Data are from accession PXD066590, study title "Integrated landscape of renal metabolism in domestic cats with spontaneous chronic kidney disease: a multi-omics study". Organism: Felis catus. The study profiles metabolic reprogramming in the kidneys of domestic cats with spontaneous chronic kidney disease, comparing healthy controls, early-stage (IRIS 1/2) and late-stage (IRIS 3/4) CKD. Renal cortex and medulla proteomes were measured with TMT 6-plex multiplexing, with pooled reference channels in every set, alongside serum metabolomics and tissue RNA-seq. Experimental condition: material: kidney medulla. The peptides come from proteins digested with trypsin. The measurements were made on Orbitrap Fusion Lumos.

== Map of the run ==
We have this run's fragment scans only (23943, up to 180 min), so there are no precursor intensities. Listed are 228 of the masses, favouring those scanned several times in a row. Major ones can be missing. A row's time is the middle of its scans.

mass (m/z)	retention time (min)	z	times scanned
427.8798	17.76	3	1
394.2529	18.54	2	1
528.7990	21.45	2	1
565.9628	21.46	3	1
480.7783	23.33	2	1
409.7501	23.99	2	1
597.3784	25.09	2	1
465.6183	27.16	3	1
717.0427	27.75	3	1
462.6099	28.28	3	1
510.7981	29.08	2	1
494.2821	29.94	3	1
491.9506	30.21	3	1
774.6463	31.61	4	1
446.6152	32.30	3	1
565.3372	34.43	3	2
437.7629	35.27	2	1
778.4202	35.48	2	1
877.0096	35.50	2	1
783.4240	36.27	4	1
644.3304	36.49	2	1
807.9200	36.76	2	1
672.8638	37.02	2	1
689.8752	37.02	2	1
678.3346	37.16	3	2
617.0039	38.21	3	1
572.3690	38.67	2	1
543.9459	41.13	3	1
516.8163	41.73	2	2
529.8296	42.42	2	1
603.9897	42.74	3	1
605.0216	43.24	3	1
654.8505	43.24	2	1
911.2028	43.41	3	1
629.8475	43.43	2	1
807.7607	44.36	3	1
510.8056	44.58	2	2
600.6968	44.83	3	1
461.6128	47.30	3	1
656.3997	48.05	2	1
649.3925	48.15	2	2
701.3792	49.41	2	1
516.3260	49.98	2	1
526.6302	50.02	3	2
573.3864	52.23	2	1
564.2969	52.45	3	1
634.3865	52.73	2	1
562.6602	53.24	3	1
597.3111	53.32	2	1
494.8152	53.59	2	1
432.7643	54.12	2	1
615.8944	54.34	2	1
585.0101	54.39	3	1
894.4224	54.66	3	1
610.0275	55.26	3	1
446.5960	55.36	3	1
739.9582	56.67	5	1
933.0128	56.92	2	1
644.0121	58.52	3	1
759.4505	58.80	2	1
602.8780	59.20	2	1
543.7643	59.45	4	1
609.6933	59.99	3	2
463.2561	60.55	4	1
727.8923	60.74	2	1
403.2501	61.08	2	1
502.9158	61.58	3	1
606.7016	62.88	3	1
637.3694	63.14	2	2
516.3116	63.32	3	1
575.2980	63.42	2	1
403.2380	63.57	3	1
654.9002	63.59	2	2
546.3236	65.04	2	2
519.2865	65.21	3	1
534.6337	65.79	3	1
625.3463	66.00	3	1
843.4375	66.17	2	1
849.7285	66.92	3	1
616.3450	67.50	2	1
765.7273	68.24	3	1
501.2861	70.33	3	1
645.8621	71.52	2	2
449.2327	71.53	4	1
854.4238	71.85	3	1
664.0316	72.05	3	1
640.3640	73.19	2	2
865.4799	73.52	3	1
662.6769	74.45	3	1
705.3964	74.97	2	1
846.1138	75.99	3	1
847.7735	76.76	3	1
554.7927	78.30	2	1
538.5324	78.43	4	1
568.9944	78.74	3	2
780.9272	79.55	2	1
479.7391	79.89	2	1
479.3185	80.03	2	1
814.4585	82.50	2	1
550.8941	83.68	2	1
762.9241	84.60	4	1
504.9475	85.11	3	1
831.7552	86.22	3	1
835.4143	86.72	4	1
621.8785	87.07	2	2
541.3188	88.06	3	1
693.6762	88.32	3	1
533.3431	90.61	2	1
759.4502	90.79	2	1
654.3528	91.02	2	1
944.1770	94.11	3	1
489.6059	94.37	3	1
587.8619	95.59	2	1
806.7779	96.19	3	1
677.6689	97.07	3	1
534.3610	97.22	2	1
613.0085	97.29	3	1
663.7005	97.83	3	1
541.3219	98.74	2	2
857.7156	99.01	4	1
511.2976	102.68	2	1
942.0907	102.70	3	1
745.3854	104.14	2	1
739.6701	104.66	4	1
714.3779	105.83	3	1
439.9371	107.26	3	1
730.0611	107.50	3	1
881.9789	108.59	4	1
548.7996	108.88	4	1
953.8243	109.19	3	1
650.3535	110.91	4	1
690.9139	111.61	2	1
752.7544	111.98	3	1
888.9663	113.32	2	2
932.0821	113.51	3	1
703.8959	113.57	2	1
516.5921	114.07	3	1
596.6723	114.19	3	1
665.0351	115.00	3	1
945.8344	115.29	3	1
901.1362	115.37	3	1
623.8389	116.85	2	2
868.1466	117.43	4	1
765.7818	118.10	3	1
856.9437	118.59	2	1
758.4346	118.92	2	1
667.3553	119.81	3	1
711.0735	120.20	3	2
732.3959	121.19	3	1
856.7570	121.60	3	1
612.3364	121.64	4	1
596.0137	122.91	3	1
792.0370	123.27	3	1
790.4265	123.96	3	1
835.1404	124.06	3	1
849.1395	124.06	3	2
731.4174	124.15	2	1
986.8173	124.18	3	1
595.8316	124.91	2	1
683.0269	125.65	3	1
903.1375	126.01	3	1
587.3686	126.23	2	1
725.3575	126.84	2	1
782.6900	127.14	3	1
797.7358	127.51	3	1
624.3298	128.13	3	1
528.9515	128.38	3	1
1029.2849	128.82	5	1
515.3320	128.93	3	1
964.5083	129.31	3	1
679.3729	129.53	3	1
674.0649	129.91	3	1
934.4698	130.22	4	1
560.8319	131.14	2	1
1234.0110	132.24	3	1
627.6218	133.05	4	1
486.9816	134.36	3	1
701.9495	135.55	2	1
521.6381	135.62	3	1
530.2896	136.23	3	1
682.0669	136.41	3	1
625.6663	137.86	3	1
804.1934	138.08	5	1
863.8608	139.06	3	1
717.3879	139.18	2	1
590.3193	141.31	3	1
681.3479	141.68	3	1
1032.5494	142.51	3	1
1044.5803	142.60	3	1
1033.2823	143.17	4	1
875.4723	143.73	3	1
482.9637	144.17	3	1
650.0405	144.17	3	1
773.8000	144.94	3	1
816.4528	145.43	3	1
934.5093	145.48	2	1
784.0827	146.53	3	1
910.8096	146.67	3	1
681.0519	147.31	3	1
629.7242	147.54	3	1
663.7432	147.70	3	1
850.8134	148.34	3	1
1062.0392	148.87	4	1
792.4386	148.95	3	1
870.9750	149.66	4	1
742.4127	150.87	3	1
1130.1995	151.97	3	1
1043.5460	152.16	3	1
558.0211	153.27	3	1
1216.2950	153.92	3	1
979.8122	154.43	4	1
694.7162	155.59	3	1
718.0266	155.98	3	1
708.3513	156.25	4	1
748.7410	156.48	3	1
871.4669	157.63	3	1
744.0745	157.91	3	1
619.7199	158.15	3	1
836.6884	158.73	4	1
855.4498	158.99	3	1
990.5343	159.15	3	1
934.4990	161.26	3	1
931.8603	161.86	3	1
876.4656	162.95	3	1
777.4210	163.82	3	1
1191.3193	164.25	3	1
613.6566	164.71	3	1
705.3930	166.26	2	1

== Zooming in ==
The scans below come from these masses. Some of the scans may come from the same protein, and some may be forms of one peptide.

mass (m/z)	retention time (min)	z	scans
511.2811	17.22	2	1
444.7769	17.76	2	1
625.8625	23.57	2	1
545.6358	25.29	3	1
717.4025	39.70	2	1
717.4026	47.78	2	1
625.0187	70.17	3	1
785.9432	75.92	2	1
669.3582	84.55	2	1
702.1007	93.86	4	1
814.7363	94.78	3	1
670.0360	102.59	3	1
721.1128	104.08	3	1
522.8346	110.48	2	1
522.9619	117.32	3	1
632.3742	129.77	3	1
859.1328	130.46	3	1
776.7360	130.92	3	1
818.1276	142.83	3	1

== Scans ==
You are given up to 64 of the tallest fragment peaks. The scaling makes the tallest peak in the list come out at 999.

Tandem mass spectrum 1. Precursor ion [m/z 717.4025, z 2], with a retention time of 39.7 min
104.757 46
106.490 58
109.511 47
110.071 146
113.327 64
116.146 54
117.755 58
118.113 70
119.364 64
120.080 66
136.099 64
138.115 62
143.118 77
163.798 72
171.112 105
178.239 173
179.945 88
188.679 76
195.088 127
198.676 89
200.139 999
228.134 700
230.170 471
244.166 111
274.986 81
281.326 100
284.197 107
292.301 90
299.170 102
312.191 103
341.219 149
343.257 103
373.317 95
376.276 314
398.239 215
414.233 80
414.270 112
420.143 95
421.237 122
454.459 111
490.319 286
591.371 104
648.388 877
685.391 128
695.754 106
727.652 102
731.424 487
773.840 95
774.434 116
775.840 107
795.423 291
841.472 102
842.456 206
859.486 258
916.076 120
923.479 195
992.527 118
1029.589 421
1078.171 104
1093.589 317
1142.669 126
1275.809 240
Fragment assignments: y1 (376.276), y2 (490.319), y3 (591.371), y4 (648.388), y5 (795.423), y6 (923.479), y8 (1093.589), b2 (228.134), b3 (341.219), b4 (398.239), y5-CH4SO (731.424), y6-CH4SO (859.486), y8-CH4SO (1029.589), y9-CH4SO (1142.669), a2 (200.139), internal IG-CO (143.118), internal IG (171.112), internal IIG (284.197), internal GLQ (299.170), tag ion (230.170)
Sequence: NIIGLQM(ox)GTNK(tmt)
Est. probability: 99%
From: Calponin (CNN1, A0ABI7ZVX9)

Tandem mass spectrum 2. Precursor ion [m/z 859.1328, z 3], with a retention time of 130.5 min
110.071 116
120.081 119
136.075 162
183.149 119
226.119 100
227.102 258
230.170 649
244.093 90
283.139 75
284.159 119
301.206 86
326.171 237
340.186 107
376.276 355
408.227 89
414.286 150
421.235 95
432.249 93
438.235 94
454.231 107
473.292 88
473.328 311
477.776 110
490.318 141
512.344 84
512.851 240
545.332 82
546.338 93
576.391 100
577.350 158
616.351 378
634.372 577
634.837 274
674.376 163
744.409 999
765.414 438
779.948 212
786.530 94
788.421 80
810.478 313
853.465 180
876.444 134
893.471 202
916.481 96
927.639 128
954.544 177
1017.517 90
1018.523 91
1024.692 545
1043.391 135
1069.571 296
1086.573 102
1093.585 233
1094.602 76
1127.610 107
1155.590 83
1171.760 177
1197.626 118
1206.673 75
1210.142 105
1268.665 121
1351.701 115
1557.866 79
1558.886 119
Fragment assignments: y1 (376.276), y2 (490.318), y3 (577.350), y4 (634.372), y5 (765.414), y6 (893.471), y8 (1093.585), y9 (1206.673), b4 (616.351), b5 (744.409), b7 (954.544), b8 (1069.571), b9 (1197.626), b10 (1268.665), y2-NH3 (473.292), y6-NH3 (876.444), y6-H2O++ (438.235), b11-H2O (1351.701), a3 (473.328), internal QP (226.119), internal DQ (244.093), internal PLD (326.171), internal DQPL (454.231), tag ion (230.170)
Sequence: (tmt)-LGTDQPLDQATISLQMGSNK(tmt)
Est. probability: 99%
From: Calponin (CNN1, A0ABI7ZVX9)

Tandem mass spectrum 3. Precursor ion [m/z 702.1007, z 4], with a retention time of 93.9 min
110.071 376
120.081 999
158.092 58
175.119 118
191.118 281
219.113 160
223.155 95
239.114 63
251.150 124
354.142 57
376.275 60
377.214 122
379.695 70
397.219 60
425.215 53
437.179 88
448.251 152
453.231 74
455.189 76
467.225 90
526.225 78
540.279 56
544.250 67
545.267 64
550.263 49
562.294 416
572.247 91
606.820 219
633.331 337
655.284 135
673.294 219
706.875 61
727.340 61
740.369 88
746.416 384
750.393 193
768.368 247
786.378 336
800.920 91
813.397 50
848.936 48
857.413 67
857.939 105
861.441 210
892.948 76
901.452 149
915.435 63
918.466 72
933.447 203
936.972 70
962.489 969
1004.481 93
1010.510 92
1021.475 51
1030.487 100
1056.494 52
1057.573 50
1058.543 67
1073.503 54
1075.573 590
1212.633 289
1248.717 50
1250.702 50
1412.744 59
Fragment assignments: y1 (175.119), y3 (377.214), y4 (448.251), y5 (562.294), y6 (633.331), y7 (746.416), y8 (861.441), y9 (962.489), y10 (1075.573), y11 (1212.633), y11++ (606.820), y13 (1412.744), y13++ (706.875), y14++ (750.393), y15++ (800.920), y16++ (857.939), y17++ (901.452), y18++ (936.972), y19++ (1010.510), b2 (219.113), b5 (572.247), b6 (673.294), b7 (786.378), b8 (933.447), b8++ (467.225), b9 (1004.481), b19++ (1030.487), y1-NH3 (158.092), y5-NH3 (545.267), y10-NH3 (1058.543), y16-H2O++ (848.936), y17-NH3++ (892.948), b6-H2O (655.284), b7-H2O (768.368), b8-H2O (915.435), b10-H2O (1073.503), b19-H2O++ (1021.475), a2 (191.118), a5 (544.250), internal LH-CO (223.155), internal HT (239.114), internal LH (251.150), internal SEH (354.142), internal SSLH (425.215), internal SEHT (455.189), imm(H) (110.071), imm(F) (120.081)
Sequence: FASEHTIFASNTSSLHITDIANATTR
Est. probability: 99%
From: 3-hydroxyacyl-CoA dehydrogenase (HADH, A0ABI7YC58)

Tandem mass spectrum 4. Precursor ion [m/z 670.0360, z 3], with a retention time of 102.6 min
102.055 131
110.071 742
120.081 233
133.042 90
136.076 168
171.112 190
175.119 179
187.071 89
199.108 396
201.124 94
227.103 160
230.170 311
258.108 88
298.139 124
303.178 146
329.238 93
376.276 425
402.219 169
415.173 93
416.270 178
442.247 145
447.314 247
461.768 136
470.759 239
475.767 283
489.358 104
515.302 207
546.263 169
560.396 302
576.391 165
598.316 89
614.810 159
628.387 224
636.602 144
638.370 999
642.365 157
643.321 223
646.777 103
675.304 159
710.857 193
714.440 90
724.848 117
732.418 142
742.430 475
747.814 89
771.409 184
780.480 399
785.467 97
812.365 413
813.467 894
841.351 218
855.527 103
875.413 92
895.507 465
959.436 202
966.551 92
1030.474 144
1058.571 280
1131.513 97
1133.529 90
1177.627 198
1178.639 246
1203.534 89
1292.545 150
Fragment assignments: y1 (376.276), y2 (447.314), y3 (560.396), y5 (780.480), y6 (895.507), y7 (1058.571), y8++ (598.316), b2 (402.219), b3 (515.302), b4 (628.387), b5 (742.430), b6 (813.467), b7++ (475.767), b9++ (614.810), b10++ (643.321), b11++ (724.848), y8-H2O (1177.627), a6 (785.467), imm(H) (110.071), imm(Y) (136.076), tag ion (230.170), y8-H2O iso1 (1178.639)
Sequence: (tmt)-GDLLNAHYDGYLAK(tmt)
Est. probability: 99%
From: peptidylprolyl isomerase (FKBP7, A0ABI7ZSU8)

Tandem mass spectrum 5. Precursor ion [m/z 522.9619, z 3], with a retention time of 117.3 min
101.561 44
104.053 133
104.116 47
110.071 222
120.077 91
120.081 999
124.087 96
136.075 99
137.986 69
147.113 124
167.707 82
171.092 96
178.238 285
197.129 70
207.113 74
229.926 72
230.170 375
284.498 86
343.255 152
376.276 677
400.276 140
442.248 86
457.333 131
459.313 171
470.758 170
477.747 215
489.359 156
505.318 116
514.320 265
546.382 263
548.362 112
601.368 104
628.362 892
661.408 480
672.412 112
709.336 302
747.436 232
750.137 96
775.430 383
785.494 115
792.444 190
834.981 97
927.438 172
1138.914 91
Fragment assignments: y1 (376.276), y2 (489.359), y3 (546.382), y4 (661.408), y5 (792.444), b1 (343.255), b2 (400.276), b3 (514.320), b4 (628.362), b5 (775.430), a5 (747.436), imm(M) (104.053), imm(F) (120.081), tag ion (230.170)
Sequence: (tmt)-IGNNFMDGLK(tmt)
Est. probability: 99%
From: Calponin (CNN1, A0ABI7ZVX9)

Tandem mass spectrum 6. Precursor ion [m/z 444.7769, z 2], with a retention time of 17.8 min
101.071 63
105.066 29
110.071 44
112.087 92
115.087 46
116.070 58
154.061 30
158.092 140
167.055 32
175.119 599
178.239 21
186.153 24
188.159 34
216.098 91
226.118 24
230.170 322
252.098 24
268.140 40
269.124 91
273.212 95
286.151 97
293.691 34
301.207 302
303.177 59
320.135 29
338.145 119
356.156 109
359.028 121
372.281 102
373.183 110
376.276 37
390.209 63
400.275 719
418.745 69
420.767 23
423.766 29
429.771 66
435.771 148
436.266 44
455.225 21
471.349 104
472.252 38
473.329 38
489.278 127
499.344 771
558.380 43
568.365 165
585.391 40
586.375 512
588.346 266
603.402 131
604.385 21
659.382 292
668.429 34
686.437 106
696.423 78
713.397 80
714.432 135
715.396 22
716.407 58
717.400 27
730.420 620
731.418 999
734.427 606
Fragment assignments: -
Sequence: no reliable match

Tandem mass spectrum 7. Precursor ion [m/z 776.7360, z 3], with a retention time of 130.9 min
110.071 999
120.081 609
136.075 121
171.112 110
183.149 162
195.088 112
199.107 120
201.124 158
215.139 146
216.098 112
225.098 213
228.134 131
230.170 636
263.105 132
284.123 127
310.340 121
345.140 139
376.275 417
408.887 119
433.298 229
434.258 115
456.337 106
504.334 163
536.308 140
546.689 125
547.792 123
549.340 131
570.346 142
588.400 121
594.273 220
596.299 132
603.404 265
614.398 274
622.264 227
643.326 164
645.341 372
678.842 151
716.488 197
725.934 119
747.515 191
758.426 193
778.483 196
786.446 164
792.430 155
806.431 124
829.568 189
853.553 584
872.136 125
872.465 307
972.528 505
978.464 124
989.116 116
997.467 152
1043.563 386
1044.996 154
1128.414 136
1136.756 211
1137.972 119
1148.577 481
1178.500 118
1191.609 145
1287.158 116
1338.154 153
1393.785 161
Fragment assignments: y6 (614.398), y8 (786.446), y9 (972.528), y10 (1043.563), b5 (645.341), b6 (758.426), b7 (872.465), b9 (1148.577), b10++ (643.326), b11++ (678.842), internal GVA (228.134), imm(H) (110.071), imm(F) (120.081), tag ion (230.170)
Sequence: (tmt)-DGTAAINFEHAWGDGVAVLR
Est. probability: 90%
From: Carnitine O-palmitoyltransferase 2, mitochondrial (CPT2, A0ABI7ZFN6)

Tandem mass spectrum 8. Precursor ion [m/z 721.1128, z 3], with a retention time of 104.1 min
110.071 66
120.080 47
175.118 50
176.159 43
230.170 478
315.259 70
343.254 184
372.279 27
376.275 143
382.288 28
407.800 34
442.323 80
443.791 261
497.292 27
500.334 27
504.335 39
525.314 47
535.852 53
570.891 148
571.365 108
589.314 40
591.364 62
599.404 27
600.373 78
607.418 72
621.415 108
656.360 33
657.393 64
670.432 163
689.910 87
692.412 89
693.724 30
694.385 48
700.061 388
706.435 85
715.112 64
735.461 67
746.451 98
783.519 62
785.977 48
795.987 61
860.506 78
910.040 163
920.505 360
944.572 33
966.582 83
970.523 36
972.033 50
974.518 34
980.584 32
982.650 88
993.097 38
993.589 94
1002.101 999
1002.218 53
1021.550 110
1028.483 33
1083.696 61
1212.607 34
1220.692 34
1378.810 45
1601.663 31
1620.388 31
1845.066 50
Fragment assignments: y1 (376.275), y2 (504.335), y3 (591.364), y4 (692.412), y6 (920.505), y7 (1021.550), y8 (1378.810), y8++ (689.910), y9++ (746.451), y10++ (795.987), y11++ (860.506), y12++ (910.040), b1 (343.254), b2 (442.323), b3 (571.365), b4 (670.432), b5 (783.519), b6++ (570.891), b7++ (621.415), b9++ (735.461), a1 (315.259), parent-H2O+++ (715.112), tag ion (230.170)
Sequence: (tmt)-LVEVIK(tmt)TPMTSQK(tmt)
Est. probability: 99%
From: 3-hydroxyacyl-CoA dehydrogenase (HADH, A0ABI7YC58)

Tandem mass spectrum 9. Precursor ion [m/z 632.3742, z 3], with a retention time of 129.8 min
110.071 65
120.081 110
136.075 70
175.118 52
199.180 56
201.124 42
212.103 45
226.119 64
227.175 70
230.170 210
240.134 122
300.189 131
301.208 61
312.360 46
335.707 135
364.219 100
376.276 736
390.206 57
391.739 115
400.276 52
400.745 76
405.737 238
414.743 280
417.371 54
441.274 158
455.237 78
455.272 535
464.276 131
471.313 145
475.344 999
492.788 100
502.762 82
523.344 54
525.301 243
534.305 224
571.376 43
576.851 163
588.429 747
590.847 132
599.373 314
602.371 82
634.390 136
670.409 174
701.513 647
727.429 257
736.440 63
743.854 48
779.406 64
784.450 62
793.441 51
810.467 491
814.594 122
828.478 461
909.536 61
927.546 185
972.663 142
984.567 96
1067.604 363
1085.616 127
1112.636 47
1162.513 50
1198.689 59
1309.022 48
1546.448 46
Fragment assignments: -
Sequence: no peptide assigned

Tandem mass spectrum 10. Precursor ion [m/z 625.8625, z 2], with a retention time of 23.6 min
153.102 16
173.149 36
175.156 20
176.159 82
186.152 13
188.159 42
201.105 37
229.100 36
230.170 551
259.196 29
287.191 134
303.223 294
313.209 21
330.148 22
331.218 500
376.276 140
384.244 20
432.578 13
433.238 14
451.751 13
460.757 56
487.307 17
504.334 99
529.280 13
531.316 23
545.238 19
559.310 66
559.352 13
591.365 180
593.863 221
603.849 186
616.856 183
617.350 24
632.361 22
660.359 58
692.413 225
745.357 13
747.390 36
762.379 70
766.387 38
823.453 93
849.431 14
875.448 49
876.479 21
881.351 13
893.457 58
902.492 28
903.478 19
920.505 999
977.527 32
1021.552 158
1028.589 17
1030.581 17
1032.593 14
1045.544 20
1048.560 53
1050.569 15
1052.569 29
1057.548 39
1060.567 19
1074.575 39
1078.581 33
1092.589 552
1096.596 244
Relative to scan 8, the neutral mass is about 910.61 Da lighter. Recurring here: that scan's y1, y2, y3, y4 and y6.
Fragment assignments: y1 (376.276), y2 (504.334), y3 (591.365), y4 (692.413), y5 (823.453), y6 (920.505), y6++ (460.757), b1 (331.218), b3 (559.310), b4 (660.359), b5 (747.390), b6 (875.448), y2-NH3 (487.307), y6-H2O (902.492), y6-NH3 (903.478), y6-H2O++ (451.751), a1 (303.223), a3 (531.316), a4 (632.361), parent-H2O++ (616.856), parent-NH3++ (617.350), internal PM-CO (201.105), internal PM (229.100), internal PMT (330.148), internal PMTSQ (545.238), tag ion (230.170)
Sequence: (tmt)-TPMTSQK(tmt)
Est. probability: 99%
From: 3-hydroxyacyl-CoA dehydrogenase (HADH, A0ABI7YC58)

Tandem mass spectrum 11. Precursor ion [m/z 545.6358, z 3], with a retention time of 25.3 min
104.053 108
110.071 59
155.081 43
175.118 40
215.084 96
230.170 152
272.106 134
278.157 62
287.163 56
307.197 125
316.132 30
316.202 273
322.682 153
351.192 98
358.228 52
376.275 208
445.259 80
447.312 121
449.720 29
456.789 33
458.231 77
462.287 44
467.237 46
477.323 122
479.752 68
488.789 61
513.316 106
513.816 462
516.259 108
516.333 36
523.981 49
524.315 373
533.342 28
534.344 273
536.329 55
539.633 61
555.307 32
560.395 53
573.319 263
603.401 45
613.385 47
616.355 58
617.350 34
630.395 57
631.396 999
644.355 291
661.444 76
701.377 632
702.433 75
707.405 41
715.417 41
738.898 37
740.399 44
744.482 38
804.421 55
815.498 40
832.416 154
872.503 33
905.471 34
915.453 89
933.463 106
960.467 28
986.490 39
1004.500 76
Fragment assignments: y1 (376.275), y2 (477.323), y3 (534.344), y4 (631.396), y4++ (316.202), y5 (702.433), b2 (358.228), b3 (445.259), b4 (573.319), b5 (644.355), b6 (701.377), b7 (832.416), b8 (933.463), b9 (1004.500), y3-H2O (516.333), y4-H2O (613.385), y4-H2O++ (307.197), b4-H2O (555.307), b8-H2O (915.453), b9-H2O (986.490), a7 (804.421), a8 (905.471), parent-H2O+++ (539.633), internal PG (155.081), imm(M) (104.053), tag ion (230.170)
Sequence: (tmt)-GASQAGMTAPGTK(tmt)
Est. probability: 99%
From: Calponin (CNN1, A0ABI7ZVX9)

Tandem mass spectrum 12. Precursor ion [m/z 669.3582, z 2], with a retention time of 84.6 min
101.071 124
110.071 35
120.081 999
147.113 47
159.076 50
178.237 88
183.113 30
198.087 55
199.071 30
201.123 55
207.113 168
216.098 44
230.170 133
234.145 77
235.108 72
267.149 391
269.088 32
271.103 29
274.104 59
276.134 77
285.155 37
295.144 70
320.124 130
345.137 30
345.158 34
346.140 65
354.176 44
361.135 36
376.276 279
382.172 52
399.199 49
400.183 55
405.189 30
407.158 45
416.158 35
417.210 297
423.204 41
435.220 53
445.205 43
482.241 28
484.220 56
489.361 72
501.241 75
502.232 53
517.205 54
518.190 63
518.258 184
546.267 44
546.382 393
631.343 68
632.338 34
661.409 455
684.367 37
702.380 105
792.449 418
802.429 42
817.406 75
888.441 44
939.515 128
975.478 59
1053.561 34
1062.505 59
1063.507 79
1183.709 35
Against scan 5, the neutral mass is about 229.16 Da lighter. Recurring here: scan 5's y1, y2, y3, y4 and y5. Moved by the same mass: that scan's b3 to 285.155, b4 to 399.199, b5 to 546.267.
Fragment assignments: y1 (376.276), y2 (489.361), y3 (546.382), y4 (661.409), y5 (792.449), y6 (939.515), y7 (1053.561), b3 (285.155), b4 (399.199), b5 (546.267), b4-NH3 (382.172), imm(F) (120.081), tag ion (230.170)
Sequence: IGNNFMDGLK(tmt)
Est. probability: 99%
From: Calponin (CNN1, A0ABI7ZVX9)

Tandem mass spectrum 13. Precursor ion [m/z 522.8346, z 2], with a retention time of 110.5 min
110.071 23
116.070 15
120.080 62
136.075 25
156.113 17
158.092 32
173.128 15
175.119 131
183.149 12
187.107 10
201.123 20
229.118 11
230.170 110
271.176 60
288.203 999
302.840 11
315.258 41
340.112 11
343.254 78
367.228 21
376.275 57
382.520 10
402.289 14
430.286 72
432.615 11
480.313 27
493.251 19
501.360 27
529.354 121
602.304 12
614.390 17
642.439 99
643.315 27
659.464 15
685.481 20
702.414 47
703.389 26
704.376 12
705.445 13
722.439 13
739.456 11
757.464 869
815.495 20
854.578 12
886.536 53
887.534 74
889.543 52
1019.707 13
Fragment assignments: y1 (175.119), y2 (288.203), y6 (702.414), b1 (343.254), b2 (430.286), b3 (529.354), b4 (642.439), b5 (757.464), y1-NH3 (158.092), y2-NH3 (271.176), b5-H2O (739.456), a1 (315.258), a2 (402.289), a3 (501.360), internal SV (187.107), internal LD-CO (201.123), internal LD (229.118), tag ion (230.170)
Sequence: (tmt)-LSVLDLR
Est. probability: 80%
From: Monocyte differentiation antigen CD14 (CD14, A0ABI8A484), if the peptide is right

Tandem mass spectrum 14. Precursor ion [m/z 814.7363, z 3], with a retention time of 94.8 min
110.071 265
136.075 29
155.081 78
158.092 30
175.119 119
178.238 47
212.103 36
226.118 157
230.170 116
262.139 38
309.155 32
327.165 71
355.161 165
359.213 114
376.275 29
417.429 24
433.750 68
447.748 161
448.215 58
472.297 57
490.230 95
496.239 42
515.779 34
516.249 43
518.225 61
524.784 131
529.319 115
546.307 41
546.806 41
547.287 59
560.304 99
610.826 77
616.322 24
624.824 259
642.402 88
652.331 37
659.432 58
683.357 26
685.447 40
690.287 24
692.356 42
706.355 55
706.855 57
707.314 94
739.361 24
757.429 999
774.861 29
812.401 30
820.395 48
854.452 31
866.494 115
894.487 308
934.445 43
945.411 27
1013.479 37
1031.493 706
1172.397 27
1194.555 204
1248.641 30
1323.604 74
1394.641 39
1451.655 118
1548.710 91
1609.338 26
Fragment assignments: y1 (175.119), y4 (448.215), y5 (547.287), y6 (707.314), y7 (820.395), y8 (934.445), y9 (1031.493), y9++ (516.249), y10 (1194.555), y11 (1323.604), y12 (1394.641), y13 (1451.655), y14 (1548.710), y14++ (774.861), b1 (359.213), b2 (472.297), b3 (529.319), b4 (642.402), b5 (757.429), b6 (894.487), b6++ (447.748), b8++ (524.784), b9++ (560.304), b10 (1248.641), b10++ (624.824), b11++ (706.355), y1-NH3 (158.092), y6-NH3 (690.287), y9-H2O (1013.479), b8-H2O++ (515.779), a6 (866.494), internal PG (155.081), internal PN (212.103), internal PGA (226.118), internal PGAE (355.161), internal PGAEY (518.225), imm(H) (110.071), imm(Y) (136.075), tag ion (230.170), b11++ iso1 (706.855)
Sequence: (tmt)-ELGLDHPGAEYPNIC(cam)VGTDR
Est. probability: 99%
From: Uridine phosphorylase 1 (UPP1, A0ABI7XSI2)

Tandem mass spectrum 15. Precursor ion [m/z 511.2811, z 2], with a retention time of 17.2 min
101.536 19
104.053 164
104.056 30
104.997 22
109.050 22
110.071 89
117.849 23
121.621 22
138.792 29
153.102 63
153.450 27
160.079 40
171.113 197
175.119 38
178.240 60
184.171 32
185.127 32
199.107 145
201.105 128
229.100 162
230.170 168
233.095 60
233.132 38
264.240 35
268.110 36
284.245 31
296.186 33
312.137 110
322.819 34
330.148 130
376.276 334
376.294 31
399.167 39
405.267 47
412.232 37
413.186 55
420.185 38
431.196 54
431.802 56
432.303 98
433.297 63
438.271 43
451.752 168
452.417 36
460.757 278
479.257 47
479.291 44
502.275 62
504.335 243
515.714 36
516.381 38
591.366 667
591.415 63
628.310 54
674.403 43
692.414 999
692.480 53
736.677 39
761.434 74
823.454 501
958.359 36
Compared with scan 10, this peptide measures about 229.16 Da lighter. The peaks in common include that scan's y1, y2, y3, y4, y5 and y6++. Moved by the same mass: that scan's b3 to 330.148, b4 to 431.196.
Fragment assignments: y1 (376.276), y2 (504.335), y3 (591.366), y4 (692.414), y5 (823.454), y5++ (412.232), y6++ (460.757), b2 (199.107), b3 (330.148), b4 (431.196), y4-H2O (674.403), y6-H2O++ (451.752), b3-H2O (312.137), b4-H2O (413.186), a2 (171.113), parent-H2O++ (502.275), internal PM-CO (201.105), internal PM (229.100), internal MT (233.095), imm(M) (104.053), tag ion (230.170)
Sequence: TPMTSQK(tmt)
Est. probability: 99%
From: 3-hydroxyacyl-CoA dehydrogenase (HADH, A0ABI7YC58)

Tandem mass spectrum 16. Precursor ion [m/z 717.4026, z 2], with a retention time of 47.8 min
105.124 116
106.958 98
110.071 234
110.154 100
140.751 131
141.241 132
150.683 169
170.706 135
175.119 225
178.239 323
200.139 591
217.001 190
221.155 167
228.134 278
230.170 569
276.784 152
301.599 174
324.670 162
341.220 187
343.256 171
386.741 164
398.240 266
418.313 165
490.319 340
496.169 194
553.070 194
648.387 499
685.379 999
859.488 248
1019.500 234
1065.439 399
Same precursor as scan 1, but 8 min later. Recurring here: scan 1's b2, b3, b4, y2 and y4.
Fragment assignments: y2 (490.319), y4 (648.387), b2 (228.134), b3 (341.220), b4 (398.240), y6-CH4SO (859.488), a2 (200.139), tag ion (230.170)
Sequence: NIIGLQM(ox)GTNK(tmt)
Est. probability: 99%
From: Calponin (CNN1, A0ABI7ZVX9)

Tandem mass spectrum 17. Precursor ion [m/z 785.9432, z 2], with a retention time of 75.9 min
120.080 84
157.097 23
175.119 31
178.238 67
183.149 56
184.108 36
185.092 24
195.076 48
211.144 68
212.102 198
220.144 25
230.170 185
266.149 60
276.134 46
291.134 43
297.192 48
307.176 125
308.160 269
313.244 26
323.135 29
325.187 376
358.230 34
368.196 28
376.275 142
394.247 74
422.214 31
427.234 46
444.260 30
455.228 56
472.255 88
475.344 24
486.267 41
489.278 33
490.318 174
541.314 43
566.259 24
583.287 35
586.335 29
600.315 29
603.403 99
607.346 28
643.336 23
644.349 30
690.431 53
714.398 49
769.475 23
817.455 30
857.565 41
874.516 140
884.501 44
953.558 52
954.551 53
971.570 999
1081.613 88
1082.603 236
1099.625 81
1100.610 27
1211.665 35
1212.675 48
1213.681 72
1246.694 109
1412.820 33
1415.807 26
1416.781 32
Fragment assignments: y1 (376.275), y2 (490.318), y3 (603.403), y4 (690.431), y6 (874.516), y7 (971.570), y8 (1099.625), y9 (1246.694), b2 (212.102), b3 (325.187), b4 (472.255), b5 (600.315), y5-H2O (769.475), y7-H2O (953.558), y7-NH3 (954.551), y8-H2O (1081.613), y8-NH3 (1082.603), y8-H2O++ (541.314), b2-NH3 (195.076), b3-H2O (307.176), b3-NH3 (308.160), b4-NH3 (455.228), b5-NH3 (583.287), a2 (184.108), a3 (297.192), a4 (444.260), internal PS-CO (157.097), internal PL-CO (183.149), internal PS (185.092), internal PL (211.144), internal FQ (276.134), internal PLFQ (486.267), imm(F) (120.080), tag ion (230.170)
Sequence: NPLFQPSPSLNK(tmt)
Est. probability: 99%
From: 3-hydroxyacyl-CoA dehydrogenase (HADH, A0ABI7YC58)

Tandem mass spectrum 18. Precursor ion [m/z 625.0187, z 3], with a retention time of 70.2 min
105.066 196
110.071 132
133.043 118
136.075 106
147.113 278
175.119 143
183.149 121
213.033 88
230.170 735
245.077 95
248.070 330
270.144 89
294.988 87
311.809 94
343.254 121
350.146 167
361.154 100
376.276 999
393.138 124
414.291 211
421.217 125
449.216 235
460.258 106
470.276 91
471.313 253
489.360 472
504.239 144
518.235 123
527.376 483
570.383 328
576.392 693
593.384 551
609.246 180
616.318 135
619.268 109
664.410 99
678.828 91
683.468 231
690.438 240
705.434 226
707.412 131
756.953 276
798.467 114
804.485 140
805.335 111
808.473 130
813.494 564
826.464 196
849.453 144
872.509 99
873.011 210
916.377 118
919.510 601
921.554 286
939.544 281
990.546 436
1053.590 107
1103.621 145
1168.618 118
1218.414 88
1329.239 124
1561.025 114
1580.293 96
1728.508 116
Fragment assignments: y1 (376.276), y2 (489.360), y3 (576.392), y4 (705.434), y10++ (707.412), y11++ (756.953), y12++ (813.494), b2 (248.070), b3 (361.154), b5 (616.318), b7 (826.464), b8 (939.544), b8++ (470.276), b9 (1053.590), b10 (1168.618), y12-H2O++ (804.485), a7 (798.467), imm(C(cam)) (133.043), tag ion (230.170)
Sequence: SC(cam)LVRPLLNDESLK(tmt)
Est. probability: 99%
From: Aldehyde dehydrogenase (ALDH3A1, A0ABI7XUD7)

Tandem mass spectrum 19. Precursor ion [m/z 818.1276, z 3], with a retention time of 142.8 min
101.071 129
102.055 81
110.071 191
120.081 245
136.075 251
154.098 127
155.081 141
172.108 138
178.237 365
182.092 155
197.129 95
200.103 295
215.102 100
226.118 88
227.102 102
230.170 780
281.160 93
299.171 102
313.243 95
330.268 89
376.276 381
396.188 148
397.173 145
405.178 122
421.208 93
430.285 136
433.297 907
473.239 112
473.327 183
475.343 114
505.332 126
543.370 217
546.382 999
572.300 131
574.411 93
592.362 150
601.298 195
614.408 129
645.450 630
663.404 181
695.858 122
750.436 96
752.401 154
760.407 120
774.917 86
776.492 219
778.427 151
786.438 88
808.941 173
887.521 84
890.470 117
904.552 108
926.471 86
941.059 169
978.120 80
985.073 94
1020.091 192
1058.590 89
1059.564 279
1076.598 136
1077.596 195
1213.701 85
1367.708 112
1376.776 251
Fragment assignments: y1 (376.276), y2 (433.297), y3 (546.382), y4 (645.450), y5 (776.492), y6 (904.552), y10 (1376.776), y12++ (941.059), y14++ (1020.091), b2 (200.103), b3 (299.171), b8 (1076.598), b12++ (774.917), y6-NH3 (887.521), b2-H2O (182.092), b3-H2O (281.160), b4-H2O (396.188), b4-NH3 (397.173), b8-H2O (1058.590), b8-NH3 (1059.564), a1 (101.071), a2 (172.108), internal PV (197.129), internal VD (215.102), internal FEQ (405.178), internal PVFE (473.239), internal FK(tmt) (505.332), internal SFK(tmt) (592.362), internal PVFEQ (601.298), internal ASFK(tmt) (663.404), imm(E) (102.055), imm(F) (120.081), tag ion (230.170)
Sequence: QAVDASFK(tmt)PVFEQMVLGK(tmt)
Est. probability: 99%
From: Uridine phosphorylase 1 (UPP1, A0ABI7XSI2)

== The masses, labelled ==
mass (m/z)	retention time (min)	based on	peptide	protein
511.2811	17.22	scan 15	TPMTSQK(tmt)	HADH
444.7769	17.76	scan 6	unknown	-
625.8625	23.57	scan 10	(tmt)-TPMTSQK(tmt)	HADH
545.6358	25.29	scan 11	(tmt)-GASQAGMTAPGTK(tmt)	CNN1
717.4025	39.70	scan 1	NIIGLQM(ox)GTNK(tmt)	CNN1
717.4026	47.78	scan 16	NIIGLQM(ox)GTNK(tmt)	CNN1
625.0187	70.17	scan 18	SC(cam)LVRPLLNDESLK(tmt)	ALDH3A1
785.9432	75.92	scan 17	NPLFQPSPSLNK(tmt)	HADH
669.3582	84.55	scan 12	IGNNFMDGLK(tmt)	CNN1
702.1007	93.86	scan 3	FASEHTIFASNTSSLHITDIANATTR	HADH
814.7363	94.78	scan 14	(tmt)-ELGLDHPGAEYPNIC(cam)VGTDR	UPP1
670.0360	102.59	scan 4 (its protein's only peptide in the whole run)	(tmt)-GDLLNAHYDGYLAK(tmt)	FKBP7 (rests on one peptide)
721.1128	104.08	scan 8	(tmt)-LVEVIK(tmt)TPMTSQK(tmt)	HADH
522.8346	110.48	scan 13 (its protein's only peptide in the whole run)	(tmt)-LSVLDLR (uncertain)	CD14, if the peptide is right (rests on one peptide)
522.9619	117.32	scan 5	(tmt)-IGNNFMDGLK(tmt)	CNN1
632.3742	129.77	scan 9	unknown	-
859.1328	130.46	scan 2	(tmt)-LGTDQPLDQATISLQMGSNK(tmt)	CNN1
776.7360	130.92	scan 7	(tmt)-DGTAAINFEHAWGDGVAVLR	CPT2
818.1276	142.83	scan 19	QAVDASFK(tmt)PVFEQMVLGK(tmt)	UPP1

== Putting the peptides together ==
- Scans 1, 2, 5, 11, 12 and 16: 4 peptides of Calponin (CNN1, A0ABI7ZVX9). These scans cover residues 44-53, 160-170 and 191-223 of its 295 residues.
- Scans 3, 8, 10, 15 and 17: 4 peptides of 3-hydroxyacyl-CoA dehydrogenase (HADH, A0ABI7YC58). These scans cover residues 137-162, 180-192 and 284-295 of its 314 residues.
- Scans 14 and 19: 2 peptides of Uridine phosphorylase 1 (UPP1, A0ABI7XSI2). These scans cover residues 114-133 and 196-213 of its 355 residues.